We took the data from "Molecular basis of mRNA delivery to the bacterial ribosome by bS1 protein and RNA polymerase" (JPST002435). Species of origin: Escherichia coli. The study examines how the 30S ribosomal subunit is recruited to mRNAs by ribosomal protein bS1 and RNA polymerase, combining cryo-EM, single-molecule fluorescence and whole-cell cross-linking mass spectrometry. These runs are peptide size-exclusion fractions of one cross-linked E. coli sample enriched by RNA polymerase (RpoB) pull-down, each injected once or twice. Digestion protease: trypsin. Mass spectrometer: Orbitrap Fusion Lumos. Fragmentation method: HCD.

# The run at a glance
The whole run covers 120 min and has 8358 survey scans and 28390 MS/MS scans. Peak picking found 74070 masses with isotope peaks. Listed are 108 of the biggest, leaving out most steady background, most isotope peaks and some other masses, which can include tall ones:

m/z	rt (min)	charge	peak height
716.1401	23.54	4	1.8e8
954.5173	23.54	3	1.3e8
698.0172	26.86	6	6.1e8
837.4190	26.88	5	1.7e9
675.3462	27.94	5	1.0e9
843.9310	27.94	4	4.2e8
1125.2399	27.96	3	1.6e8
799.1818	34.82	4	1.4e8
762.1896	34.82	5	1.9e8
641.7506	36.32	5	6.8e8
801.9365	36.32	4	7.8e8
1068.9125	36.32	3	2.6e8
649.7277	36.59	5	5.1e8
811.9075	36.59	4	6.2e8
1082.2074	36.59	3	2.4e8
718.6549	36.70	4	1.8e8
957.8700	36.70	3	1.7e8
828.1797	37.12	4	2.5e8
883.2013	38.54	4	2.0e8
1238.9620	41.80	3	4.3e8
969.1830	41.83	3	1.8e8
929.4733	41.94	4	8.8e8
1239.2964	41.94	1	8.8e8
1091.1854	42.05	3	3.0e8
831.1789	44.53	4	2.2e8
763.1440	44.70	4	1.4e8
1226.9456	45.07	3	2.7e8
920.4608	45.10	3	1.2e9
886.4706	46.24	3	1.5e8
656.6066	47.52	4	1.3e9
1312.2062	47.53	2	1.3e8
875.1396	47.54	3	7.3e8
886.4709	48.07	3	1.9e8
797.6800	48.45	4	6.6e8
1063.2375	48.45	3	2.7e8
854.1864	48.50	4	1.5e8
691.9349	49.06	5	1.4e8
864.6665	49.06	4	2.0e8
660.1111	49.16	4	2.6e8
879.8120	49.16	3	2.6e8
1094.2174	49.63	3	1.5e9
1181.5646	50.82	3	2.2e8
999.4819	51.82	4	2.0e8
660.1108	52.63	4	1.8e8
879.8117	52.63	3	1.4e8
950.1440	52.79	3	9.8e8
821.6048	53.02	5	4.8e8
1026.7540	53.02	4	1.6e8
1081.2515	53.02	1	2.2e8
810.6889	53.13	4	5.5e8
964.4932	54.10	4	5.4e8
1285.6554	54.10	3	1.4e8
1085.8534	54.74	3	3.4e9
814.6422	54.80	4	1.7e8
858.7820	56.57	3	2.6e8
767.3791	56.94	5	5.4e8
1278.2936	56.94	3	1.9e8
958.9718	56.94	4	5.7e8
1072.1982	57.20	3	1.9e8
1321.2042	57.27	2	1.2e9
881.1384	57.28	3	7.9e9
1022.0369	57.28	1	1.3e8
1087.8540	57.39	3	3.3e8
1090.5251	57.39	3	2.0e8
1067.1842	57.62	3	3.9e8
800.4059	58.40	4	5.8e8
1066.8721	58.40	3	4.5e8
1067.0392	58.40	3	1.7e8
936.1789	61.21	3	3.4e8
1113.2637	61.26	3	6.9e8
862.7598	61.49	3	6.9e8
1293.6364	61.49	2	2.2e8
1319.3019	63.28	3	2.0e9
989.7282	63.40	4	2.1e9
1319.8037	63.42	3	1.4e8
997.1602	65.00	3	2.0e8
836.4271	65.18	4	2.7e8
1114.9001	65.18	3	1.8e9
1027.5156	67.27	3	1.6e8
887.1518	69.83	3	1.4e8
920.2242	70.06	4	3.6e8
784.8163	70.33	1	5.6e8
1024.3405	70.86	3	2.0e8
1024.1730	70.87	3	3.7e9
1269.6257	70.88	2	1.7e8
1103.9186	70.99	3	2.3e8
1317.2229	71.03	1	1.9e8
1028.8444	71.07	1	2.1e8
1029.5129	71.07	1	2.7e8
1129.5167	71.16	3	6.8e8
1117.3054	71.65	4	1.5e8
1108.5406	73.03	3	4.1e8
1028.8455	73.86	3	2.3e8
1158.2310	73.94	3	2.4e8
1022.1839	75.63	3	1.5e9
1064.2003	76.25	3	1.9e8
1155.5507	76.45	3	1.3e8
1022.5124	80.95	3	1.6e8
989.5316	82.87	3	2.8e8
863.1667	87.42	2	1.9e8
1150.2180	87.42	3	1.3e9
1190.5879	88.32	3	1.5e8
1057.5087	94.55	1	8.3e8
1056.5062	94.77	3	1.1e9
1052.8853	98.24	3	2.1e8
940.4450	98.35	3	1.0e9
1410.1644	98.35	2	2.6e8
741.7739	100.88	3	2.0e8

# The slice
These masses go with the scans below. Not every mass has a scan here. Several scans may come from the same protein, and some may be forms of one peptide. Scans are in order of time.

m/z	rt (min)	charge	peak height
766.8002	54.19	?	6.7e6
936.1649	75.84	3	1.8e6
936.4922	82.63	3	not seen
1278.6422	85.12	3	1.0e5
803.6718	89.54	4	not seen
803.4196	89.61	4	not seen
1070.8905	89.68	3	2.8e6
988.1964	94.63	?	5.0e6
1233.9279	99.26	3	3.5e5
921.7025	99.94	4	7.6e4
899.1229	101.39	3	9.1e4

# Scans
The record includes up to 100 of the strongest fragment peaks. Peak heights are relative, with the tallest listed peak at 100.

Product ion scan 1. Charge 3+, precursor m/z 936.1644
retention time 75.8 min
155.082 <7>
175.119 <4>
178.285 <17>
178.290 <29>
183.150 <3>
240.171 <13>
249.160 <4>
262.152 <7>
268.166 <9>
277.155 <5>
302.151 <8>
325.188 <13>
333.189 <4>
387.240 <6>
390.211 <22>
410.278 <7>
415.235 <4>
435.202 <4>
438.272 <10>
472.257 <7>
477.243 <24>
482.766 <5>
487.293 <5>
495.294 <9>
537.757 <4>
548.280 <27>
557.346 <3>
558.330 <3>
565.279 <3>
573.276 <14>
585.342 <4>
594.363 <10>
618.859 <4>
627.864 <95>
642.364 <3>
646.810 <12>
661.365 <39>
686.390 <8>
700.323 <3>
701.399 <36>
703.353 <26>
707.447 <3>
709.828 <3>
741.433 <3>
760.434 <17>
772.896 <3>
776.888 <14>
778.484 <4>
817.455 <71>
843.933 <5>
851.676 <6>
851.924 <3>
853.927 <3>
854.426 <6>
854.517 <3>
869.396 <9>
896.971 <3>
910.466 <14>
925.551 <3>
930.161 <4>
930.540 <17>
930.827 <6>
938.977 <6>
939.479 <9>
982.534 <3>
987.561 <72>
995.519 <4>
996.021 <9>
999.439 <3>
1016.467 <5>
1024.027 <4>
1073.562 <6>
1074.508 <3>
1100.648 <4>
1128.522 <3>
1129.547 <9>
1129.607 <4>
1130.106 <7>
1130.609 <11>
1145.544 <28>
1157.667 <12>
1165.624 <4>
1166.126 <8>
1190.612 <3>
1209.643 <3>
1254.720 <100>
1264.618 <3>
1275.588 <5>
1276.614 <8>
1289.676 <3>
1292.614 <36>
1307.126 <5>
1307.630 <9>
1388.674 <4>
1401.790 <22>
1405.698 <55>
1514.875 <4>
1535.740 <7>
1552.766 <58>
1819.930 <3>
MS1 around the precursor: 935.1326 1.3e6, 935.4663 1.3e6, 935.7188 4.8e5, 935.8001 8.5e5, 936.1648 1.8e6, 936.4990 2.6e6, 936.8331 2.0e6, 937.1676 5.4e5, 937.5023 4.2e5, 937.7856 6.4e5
Assigned peaks: int. PG = 155.082, y1 = 175.119, a2 = 249.160, y2 = 262.152, int. PGI = 268.166, b2 = 277.155, int. FPG = 302.151, int. PGIG = 325.188, y3 = 333.189, y4 = 390.211, int. IFPG = 415.235, int. PGIGL = 438.272, y5 = 477.243, b4 = 487.293, int. PGIGLG = 495.294, y6 = 548.280, b5 = 558.330, y14-18^2 = 618.859, y14^2 = 627.864, y7 = 661.365, b6 = 686.390, y15^2 = 701.399, y8 = 760.434, y9 = 817.455, precursor-18^3 = 930.161, y10 = 930.540, y11 = 987.561, b9 = 1074.508, y12 = 1100.648, b10-17 = 1128.522, b10 = 1145.544, y13 = 1157.667, y14 = 1254.720, a11 = 1264.618, b11-17 = 1275.588, b11 = 1292.614, b12-17 = 1388.674, y15 = 1401.790, b12 = 1405.698, y16 = 1514.875, b13-17 = 1535.740, b13 = 1552.766, b16 = 1819.930
Peptide: IYPIAQC[Carbamidomethyl]NNAFIFPGIGLGVIASGASR
Match probability: 0.99
Protein: NAD-dependent malic enzyme (maeA, P26616)

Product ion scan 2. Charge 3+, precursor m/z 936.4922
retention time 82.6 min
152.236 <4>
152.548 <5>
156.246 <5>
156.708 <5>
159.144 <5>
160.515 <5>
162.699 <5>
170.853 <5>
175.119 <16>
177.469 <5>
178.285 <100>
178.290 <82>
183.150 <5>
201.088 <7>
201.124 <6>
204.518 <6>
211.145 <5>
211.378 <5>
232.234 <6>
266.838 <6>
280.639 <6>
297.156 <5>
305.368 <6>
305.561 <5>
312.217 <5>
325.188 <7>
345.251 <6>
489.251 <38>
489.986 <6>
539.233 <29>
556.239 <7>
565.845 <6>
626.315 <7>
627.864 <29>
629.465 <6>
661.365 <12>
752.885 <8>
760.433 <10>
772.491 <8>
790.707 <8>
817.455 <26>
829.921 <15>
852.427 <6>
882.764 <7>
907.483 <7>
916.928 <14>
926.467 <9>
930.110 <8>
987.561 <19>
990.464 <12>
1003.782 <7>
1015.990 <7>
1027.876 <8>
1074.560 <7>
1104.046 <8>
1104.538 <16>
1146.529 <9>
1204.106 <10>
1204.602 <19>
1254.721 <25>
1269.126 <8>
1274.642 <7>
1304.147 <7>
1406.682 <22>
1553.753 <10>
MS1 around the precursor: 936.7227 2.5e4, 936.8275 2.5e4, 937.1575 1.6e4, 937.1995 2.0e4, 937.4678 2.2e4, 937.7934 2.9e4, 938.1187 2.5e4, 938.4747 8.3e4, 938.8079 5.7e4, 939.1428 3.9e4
Assigned peaks: y1 = 175.119, int. PGIG = 325.188, y14^2 = 627.864, y7 = 661.365, y8 = 760.433, y9 = 817.455, y11 = 987.561, b10 = 1146.529, y14 = 1254.721, b12 = 1406.682, b13 = 1553.753
Peptide: IYPIAQC[Carbamidomethyl]N[Deamidated]NAFIFPGIGLGVIASGASR
Match probability: 0.40
Other contenders: IYPIAQC[Carbamidomethyl]NN[Deamidated]AFIFPGIGLGVIASGASR [0.35]; IYPIAQ[Deamidated]C[Carbamidomethyl]NNAFIFPGIGLGVIASGASR [0.15]
The doubt is over which residue is modified.
Protein: NAD-dependent malic enzyme (maeA, P26616)

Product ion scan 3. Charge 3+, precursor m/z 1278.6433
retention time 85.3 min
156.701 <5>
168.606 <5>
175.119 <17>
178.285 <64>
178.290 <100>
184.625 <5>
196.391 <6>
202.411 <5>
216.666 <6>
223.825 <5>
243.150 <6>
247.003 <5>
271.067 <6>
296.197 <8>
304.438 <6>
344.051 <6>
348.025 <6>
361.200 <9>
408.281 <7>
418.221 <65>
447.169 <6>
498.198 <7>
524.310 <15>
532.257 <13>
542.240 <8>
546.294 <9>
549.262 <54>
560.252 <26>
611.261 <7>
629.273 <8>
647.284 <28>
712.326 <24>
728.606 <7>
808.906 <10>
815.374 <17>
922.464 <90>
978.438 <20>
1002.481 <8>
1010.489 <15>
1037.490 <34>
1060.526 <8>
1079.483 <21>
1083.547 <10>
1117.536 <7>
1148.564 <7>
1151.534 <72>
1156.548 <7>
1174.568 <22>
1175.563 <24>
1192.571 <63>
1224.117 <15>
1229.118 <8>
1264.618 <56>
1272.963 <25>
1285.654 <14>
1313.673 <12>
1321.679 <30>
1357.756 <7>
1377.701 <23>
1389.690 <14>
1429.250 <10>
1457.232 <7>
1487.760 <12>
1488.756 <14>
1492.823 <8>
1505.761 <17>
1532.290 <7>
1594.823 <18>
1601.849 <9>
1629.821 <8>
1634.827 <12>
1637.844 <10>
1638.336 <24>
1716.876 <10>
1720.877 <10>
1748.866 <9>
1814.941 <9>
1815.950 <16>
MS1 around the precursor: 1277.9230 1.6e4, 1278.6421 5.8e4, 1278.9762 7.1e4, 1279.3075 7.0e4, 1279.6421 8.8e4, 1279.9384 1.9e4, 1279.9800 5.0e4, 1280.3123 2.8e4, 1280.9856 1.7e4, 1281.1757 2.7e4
Assigned peaks: y1 = 175.119, int. PVV = 296.197, y2 = 361.200, y3 = 418.221, b5 = 447.169, int. PVVLD = 524.310, a6 = 532.257, b6-18 = 542.240, int. PAYTL = 546.294, y4 = 549.262, b6 = 560.252, b7-18 = 629.273, b7 = 647.284, y5 = 712.326, y13-17^2 = 808.906, b9 = 815.374, y7 = 922.464, b10 = 978.438, y17^2 = 1010.489, y8 = 1037.490, b11 = 1079.483, y19^2 = 1117.536, y9 = 1151.534, b12-18 = 1174.568, b12-18 M+1 = 1175.563, b12 = 1192.571, y10 = 1264.618, precursor-17^3 = 1272.963, y23^2 = 1321.679, y11 = 1377.701, b15 = 1487.760, b15 M+1 = 1488.756, y12 = 1505.761, y29^2 = 1637.844, y29^2 M+1 = 1638.336, b18 = 1814.941, b18 M+1 = 1815.950
Peptide: TAC[Carbamidomethyl]GGISPAYTLPVVLDVGTNNQQLLNDPLYMGWR
Match probability: 0.99
Protein: NAD-dependent malic enzyme (maeA, P26616)

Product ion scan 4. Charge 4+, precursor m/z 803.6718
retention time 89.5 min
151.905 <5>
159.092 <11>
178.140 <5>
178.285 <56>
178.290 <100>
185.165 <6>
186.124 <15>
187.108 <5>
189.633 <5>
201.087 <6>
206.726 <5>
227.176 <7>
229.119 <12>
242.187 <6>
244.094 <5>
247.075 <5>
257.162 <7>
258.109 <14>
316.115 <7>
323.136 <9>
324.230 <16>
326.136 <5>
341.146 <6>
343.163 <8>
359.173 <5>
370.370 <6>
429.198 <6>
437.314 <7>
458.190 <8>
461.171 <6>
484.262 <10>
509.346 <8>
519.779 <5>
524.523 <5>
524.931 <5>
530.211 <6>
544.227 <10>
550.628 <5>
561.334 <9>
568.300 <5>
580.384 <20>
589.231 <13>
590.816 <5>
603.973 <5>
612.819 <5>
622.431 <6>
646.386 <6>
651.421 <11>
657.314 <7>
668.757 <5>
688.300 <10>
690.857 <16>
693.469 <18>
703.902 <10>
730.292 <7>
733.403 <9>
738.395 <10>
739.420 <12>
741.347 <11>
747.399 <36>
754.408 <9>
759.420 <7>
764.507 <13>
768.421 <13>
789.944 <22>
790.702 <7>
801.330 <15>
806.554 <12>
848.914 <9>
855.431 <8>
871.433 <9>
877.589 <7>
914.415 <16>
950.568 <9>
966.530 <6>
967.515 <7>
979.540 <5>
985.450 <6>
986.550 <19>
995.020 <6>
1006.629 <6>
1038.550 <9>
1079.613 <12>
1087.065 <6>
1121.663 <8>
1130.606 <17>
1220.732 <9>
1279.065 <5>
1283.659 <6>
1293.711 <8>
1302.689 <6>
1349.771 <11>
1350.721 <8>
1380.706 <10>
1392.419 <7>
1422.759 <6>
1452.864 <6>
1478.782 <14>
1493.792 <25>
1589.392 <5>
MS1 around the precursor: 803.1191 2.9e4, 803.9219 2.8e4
Assigned peaks: imm. W = 159.092, b2 = 229.119, b7 = 741.347, b9 = 967.515, y8 = 986.550, b10 = 1038.550, y20^2 = 1087.065, y10 = 1130.606, y12 = 1302.689
Peptide: VEATPQDIIAWTEGNALVATGSPFNPVVWK selected as M+1
Match probability: 0.60
Other contenders: another sequence or form [0.40]
Protein: NAD-dependent malic enzyme (maeA, P26616), if the peptide is right

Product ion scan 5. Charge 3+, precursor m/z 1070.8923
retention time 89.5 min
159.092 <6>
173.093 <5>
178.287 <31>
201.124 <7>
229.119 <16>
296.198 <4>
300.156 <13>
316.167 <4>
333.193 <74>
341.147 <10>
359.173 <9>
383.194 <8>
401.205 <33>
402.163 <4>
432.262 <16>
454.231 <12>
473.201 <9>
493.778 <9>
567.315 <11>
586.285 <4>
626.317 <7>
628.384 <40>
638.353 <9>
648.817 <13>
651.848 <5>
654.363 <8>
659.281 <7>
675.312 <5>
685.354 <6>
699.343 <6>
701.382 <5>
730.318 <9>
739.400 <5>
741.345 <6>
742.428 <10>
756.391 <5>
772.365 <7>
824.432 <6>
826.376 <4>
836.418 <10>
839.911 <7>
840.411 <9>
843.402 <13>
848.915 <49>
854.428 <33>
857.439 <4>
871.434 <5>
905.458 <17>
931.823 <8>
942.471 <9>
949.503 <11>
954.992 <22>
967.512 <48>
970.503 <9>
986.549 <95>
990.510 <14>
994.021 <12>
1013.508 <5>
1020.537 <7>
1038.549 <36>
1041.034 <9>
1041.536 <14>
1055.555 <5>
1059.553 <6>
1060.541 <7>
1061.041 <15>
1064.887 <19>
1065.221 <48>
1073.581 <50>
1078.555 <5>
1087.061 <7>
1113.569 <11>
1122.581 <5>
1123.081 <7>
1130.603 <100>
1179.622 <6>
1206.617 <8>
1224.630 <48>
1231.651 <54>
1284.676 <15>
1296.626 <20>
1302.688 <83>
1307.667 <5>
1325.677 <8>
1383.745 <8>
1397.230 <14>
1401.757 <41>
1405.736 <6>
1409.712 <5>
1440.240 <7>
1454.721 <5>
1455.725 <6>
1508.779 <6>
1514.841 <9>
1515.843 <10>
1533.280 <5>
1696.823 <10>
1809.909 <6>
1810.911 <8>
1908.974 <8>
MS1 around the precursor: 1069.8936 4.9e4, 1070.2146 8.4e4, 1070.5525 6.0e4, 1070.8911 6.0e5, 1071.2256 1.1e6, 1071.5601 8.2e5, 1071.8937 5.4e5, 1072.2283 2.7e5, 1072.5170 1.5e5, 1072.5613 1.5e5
Assigned peaks: imm. W = 159.092, int. AT = 173.093, a2 = 201.124, b2 = 229.119, int. PVV = 296.198, b3 = 300.156, y2-17 = 316.167, y2 = 333.193, int. PQD = 341.147, int. AWT = 359.173, b4-18 = 383.194, b4 = 401.205, int. TEGN = 402.163, y3 = 432.262, int. PQDI = 454.231, y8^2 = 493.778, int. PQDII = 567.315, b6 = 626.317, y5 = 628.384, int. PQDIIA = 638.353, y12^2 = 651.848, int. PFNPVV = 654.363, y13^2 = 701.382, b7 = 741.345, y6 = 742.428, b8-18 = 836.418, b8 = 854.428, b9-18 = 949.503, b9 = 967.512, y8 = 986.549, y19^2 = 994.021, b10-18 = 1020.537, b10 = 1038.549, precursor-18^3 = 1064.887, precursor-17^3 = 1065.221, y9 = 1073.581, y20-17^2 = 1078.555, y20^2 = 1087.061, y10-17 = 1113.569, y21^2 = 1122.581, y21^2 M+1 = 1123.081, y10 = 1130.603, b11-18 = 1206.617, b11 = 1224.630, y11 = 1231.651, y12-18 = 1284.676, y12 = 1302.688, b12-18 = 1307.667, b12 = 1325.677, y13-18 = 1383.745, y26-17^2 = 1397.230, y13 = 1401.757, y26^2 = 1405.736, b13 = 1454.721, b13 M+1 = 1455.725, y14 = 1514.841, y14 M+1 = 1515.843, b16 = 1696.823, b17 = 1809.909, b17 M+1 = 1810.911, b18 = 1908.974
Peptide: VEATPQDIIAWTEGNALVATGSPFNPVVWK
Match probability: 0.99
Protein: NAD-dependent malic enzyme (maeA, P26616)

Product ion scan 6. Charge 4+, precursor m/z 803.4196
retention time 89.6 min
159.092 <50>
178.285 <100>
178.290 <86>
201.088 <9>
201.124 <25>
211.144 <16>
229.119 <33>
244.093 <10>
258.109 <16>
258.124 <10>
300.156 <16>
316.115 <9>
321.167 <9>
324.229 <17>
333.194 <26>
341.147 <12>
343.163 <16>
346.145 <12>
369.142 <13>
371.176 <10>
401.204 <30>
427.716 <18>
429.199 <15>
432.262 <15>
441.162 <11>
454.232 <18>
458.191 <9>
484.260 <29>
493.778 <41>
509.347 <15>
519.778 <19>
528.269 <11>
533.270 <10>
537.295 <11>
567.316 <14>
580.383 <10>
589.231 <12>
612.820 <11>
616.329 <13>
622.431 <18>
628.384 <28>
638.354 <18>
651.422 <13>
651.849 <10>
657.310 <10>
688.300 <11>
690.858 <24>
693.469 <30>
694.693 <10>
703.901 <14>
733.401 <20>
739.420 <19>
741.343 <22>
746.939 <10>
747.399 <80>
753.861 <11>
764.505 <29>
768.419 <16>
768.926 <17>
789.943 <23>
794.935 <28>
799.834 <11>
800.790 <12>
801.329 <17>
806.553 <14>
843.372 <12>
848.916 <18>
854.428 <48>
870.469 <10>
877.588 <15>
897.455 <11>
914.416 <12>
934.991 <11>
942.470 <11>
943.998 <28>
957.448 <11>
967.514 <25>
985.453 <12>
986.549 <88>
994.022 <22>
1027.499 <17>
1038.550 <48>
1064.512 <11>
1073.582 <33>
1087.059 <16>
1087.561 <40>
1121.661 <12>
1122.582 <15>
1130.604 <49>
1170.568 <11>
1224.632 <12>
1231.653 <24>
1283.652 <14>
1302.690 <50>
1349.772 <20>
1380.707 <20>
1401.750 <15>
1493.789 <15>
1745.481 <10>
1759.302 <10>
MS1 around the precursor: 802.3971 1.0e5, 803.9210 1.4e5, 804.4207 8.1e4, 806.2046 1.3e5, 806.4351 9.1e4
The same neutral mass as scan 5, in a different charge state and at about the same time. Shared peaks include that scan's y10, y11, y12, y12^2, y13, y19^2, y20^2 and y21^2.
Assigned peaks: imm. W = 159.092, a2 = 201.124, b2 = 229.119, b3 = 300.156, y2 = 333.194, int. PQD = 341.147, int. TGSP = 343.163, b4 = 401.204, y3 = 432.262, int. PQDI = 454.232, y8^2 = 493.778, y9^2 = 537.295, int. PQDII = 567.316, y11^2 = 616.329, y5 = 628.384, int. PQDIIA = 638.354, y12^2 = 651.849, b7 = 741.343, b8 = 854.428, y17-17^2 = 870.469, y18-17^2 = 934.991, b9 = 967.514, y8 = 986.549, y19^2 = 994.022, b10 = 1038.550, y9 = 1073.582, y20^2 = 1087.059, y20^2 M+1 = 1087.561, y21^2 = 1122.582, y10 = 1130.604, b11 = 1224.632, y11 = 1231.653, y12 = 1302.690, y13 = 1401.750
Peptide: VEATPQDIIAWTEGNALVATGSPFNPVVWK
Match probability: 0.99
Protein: NAD-dependent malic enzyme (maeA, P26616)

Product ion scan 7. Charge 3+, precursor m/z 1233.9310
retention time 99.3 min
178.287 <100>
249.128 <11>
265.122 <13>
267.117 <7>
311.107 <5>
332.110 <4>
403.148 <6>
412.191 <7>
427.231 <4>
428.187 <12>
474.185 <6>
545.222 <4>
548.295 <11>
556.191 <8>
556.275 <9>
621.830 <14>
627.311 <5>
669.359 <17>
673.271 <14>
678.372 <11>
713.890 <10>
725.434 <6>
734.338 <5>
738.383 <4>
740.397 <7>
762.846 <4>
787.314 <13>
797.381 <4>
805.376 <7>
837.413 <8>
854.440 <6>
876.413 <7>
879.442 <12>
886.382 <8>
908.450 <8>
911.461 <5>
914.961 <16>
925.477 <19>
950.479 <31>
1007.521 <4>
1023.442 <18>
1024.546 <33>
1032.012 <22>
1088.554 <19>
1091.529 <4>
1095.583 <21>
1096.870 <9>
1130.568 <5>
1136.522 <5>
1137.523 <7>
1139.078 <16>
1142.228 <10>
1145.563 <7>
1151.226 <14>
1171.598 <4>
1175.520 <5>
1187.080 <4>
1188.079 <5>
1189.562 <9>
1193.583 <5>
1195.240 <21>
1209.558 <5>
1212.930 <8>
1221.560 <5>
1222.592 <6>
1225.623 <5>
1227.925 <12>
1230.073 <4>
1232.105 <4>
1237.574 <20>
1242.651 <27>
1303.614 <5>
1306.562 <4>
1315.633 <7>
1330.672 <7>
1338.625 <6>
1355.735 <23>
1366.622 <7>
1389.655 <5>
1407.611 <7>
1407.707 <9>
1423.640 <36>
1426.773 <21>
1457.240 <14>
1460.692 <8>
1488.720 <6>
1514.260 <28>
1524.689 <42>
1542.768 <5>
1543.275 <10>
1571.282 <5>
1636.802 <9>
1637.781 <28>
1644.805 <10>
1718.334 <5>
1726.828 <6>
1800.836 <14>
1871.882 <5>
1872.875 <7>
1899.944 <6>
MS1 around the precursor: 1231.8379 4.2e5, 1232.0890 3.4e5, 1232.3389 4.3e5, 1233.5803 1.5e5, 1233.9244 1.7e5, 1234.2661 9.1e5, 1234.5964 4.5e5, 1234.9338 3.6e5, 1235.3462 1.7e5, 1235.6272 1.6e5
Assigned peaks: y2 = 265.122, int. YM[Oxidation] = 311.107, int. SDE = 332.110, int. ASDE = 403.148, b5 = 427.231, y3 = 428.187, b6 = 556.275, b7 = 669.359, y6 = 673.271, b8 = 740.397, y14^2 = 762.846, y7 = 787.314, b9-17 = 837.413, b9 = 854.440, y8 = 886.382, b10-17 = 908.450, b10 = 925.477, b11-17 = 1007.521, y9 = 1023.442, b11 = 1024.546, b12 = 1095.583, y10 = 1136.522, y10 M+1 = 1137.523, b13-17 = 1225.623, precursor-18^3 = 1227.925, y11 = 1237.574, b13 = 1242.651, y25^2 = 1338.625, b14 = 1355.735, y12 = 1366.622, b28^2 = 1407.707, y13 = 1423.640, b15 = 1426.773, b29^2 = 1457.240, y14-64 = 1460.692, b30^2 = 1514.260, y14 = 1524.689, b31^2 = 1542.768, b31^2 M+1 = 1543.275, b32^2 = 1571.282, b33^2 = 1636.802, y15 = 1637.781, b34^2 = 1718.334, y16 = 1800.836, y17 = 1871.882, y17 M+1 = 1872.875, b20 = 1899.944
Peptide: LGGAQEIANAVAFLASDEAAYITGETLHVNGGMYM[Oxidation]V
Match probability: 0.90
Other contenders: LGGAQEIANAVAFLASDEAAYITGETLHVNGGM[Oxidation]YMV [0.10]
The doubt is over which residue is modified.
Protein: 3-oxoacyl-[acyl-carrier-protein] reductase FabG (fabG, P0AEK2)

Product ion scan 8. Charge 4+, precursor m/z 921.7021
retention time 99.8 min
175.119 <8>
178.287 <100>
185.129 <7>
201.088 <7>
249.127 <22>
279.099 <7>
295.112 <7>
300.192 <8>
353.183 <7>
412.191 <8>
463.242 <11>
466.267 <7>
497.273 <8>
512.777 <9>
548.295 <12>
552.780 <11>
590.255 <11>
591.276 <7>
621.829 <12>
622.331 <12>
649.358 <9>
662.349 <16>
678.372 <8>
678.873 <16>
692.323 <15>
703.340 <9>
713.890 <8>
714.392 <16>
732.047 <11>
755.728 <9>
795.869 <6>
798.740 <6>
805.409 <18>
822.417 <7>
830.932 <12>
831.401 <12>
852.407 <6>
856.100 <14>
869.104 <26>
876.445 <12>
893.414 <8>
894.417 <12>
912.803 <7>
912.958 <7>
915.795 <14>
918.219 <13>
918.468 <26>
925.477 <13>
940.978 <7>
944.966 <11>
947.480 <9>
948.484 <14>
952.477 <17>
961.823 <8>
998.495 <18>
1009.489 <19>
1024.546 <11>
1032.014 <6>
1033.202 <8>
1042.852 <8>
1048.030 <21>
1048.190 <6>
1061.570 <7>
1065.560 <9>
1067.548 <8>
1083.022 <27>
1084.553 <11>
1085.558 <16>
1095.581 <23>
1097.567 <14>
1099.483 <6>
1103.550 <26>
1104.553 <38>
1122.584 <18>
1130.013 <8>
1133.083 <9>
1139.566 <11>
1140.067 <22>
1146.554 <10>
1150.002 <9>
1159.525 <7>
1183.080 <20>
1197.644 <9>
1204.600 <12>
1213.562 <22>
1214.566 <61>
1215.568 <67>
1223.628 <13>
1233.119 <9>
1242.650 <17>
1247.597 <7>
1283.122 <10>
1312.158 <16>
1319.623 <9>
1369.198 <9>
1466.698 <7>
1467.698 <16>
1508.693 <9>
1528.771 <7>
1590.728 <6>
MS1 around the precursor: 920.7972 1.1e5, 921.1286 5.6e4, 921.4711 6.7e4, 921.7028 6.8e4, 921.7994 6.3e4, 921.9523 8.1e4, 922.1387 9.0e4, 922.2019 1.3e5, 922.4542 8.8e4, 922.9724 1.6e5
Against scan 7, the neutral mass is about 15.99 Da lighter. The peaks in common include scan 7's b10, b11, b12 and b13. Moved by the same mass: scan 7's y2 to 249.127, y3 to 412.191, y14 to 1508.693.
Assigned peaks: y2 = 249.127, y3 = 412.191, b10 = 925.477, b11 = 1024.546, b12 = 1095.581, b13 = 1242.650, y14 = 1508.693
Peptide: LGGAQEIANAVAFLASDEAAYITGETLHVNGGMYMV
Match probability: 0.60
Other contenders: another sequence or form [0.40]
Protein: 3-oxoacyl-[acyl-carrier-protein] reductase FabG (fabG, P0AEK2), if the peptide is right

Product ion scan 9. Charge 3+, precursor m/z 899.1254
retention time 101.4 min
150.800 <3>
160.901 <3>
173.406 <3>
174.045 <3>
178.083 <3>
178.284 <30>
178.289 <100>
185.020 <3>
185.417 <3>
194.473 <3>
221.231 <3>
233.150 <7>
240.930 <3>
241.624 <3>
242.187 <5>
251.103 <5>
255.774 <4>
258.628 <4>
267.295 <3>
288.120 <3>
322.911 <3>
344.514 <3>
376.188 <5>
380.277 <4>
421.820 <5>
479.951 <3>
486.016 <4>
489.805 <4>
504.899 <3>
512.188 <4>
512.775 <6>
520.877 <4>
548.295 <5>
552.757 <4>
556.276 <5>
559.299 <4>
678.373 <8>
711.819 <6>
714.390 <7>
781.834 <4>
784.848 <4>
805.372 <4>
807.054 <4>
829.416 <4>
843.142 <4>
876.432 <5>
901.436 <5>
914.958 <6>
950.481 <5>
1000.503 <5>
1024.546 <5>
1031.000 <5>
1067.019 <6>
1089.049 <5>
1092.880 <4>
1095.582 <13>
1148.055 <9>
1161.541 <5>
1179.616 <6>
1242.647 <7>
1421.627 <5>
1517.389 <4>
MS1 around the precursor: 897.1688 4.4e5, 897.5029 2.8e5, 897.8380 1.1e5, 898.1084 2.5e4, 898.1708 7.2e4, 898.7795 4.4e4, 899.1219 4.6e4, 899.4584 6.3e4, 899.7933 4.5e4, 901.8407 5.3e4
Compared with scan 7, the neutral mass is about 1004.42 Da lighter. Recurring here: scan 7's b6, b11, b12 and b13. Shifted by that mass: scan 7's y11 to 233.150 (y2 here).
Assigned peaks: y2 = 233.150, b6 = 556.276, b11 = 1024.546, b12 = 1095.582, b13 = 1242.647
Peptide: LGGAQEIANAVAFLASDEAAYITGETL
Match probability: 0.60
Other contenders: another sequence or form [0.40]
Protein: 3-oxoacyl-[acyl-carrier-protein] reductase FabG (fabG, P0AEK2), if the peptide is right

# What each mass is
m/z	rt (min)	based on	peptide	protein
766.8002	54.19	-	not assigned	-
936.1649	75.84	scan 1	IYPIAQC[Carbamidomethyl]NNAFIFPGIGLGVIASGASR	maeA
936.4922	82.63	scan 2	IYPIAQC[Carbamidomethyl]N[Deamidated]NAFIFPGIGLGVIASGASR (site uncertain)	maeA
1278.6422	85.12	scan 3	TAC[Carbamidomethyl]GGISPAYTLPVVLDVGTNNQQLLNDPLYMGWR	maeA
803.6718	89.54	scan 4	VEATPQDIIAWTEGNALVATGSPFNPVVWK selected as M+1 (uncertain)	maeA, if the peptide is right
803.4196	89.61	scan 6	VEATPQDIIAWTEGNALVATGSPFNPVVWK	maeA
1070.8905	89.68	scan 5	VEATPQDIIAWTEGNALVATGSPFNPVVWK	maeA
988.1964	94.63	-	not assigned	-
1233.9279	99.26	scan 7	LGGAQEIANAVAFLASDEAAYITGETLHVNGGMYM[Oxidation]V (site uncertain)	fabG
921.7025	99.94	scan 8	LGGAQEIANAVAFLASDEAAYITGETLHVNGGMYMV (uncertain)	fabG, if the peptide is right
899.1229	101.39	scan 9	LGGAQEIANAVAFLASDEAAYITGETL (uncertain)	fabG, if the peptide is right

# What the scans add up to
- Scans 1, 2, 3, 5 and 6: 3 peptides of NAD-dependent malic enzyme (maeA, P26616). These scans cover residues 180-214, 423-452 and 455-481 of its 565 residues. Scan 4 may belong here too.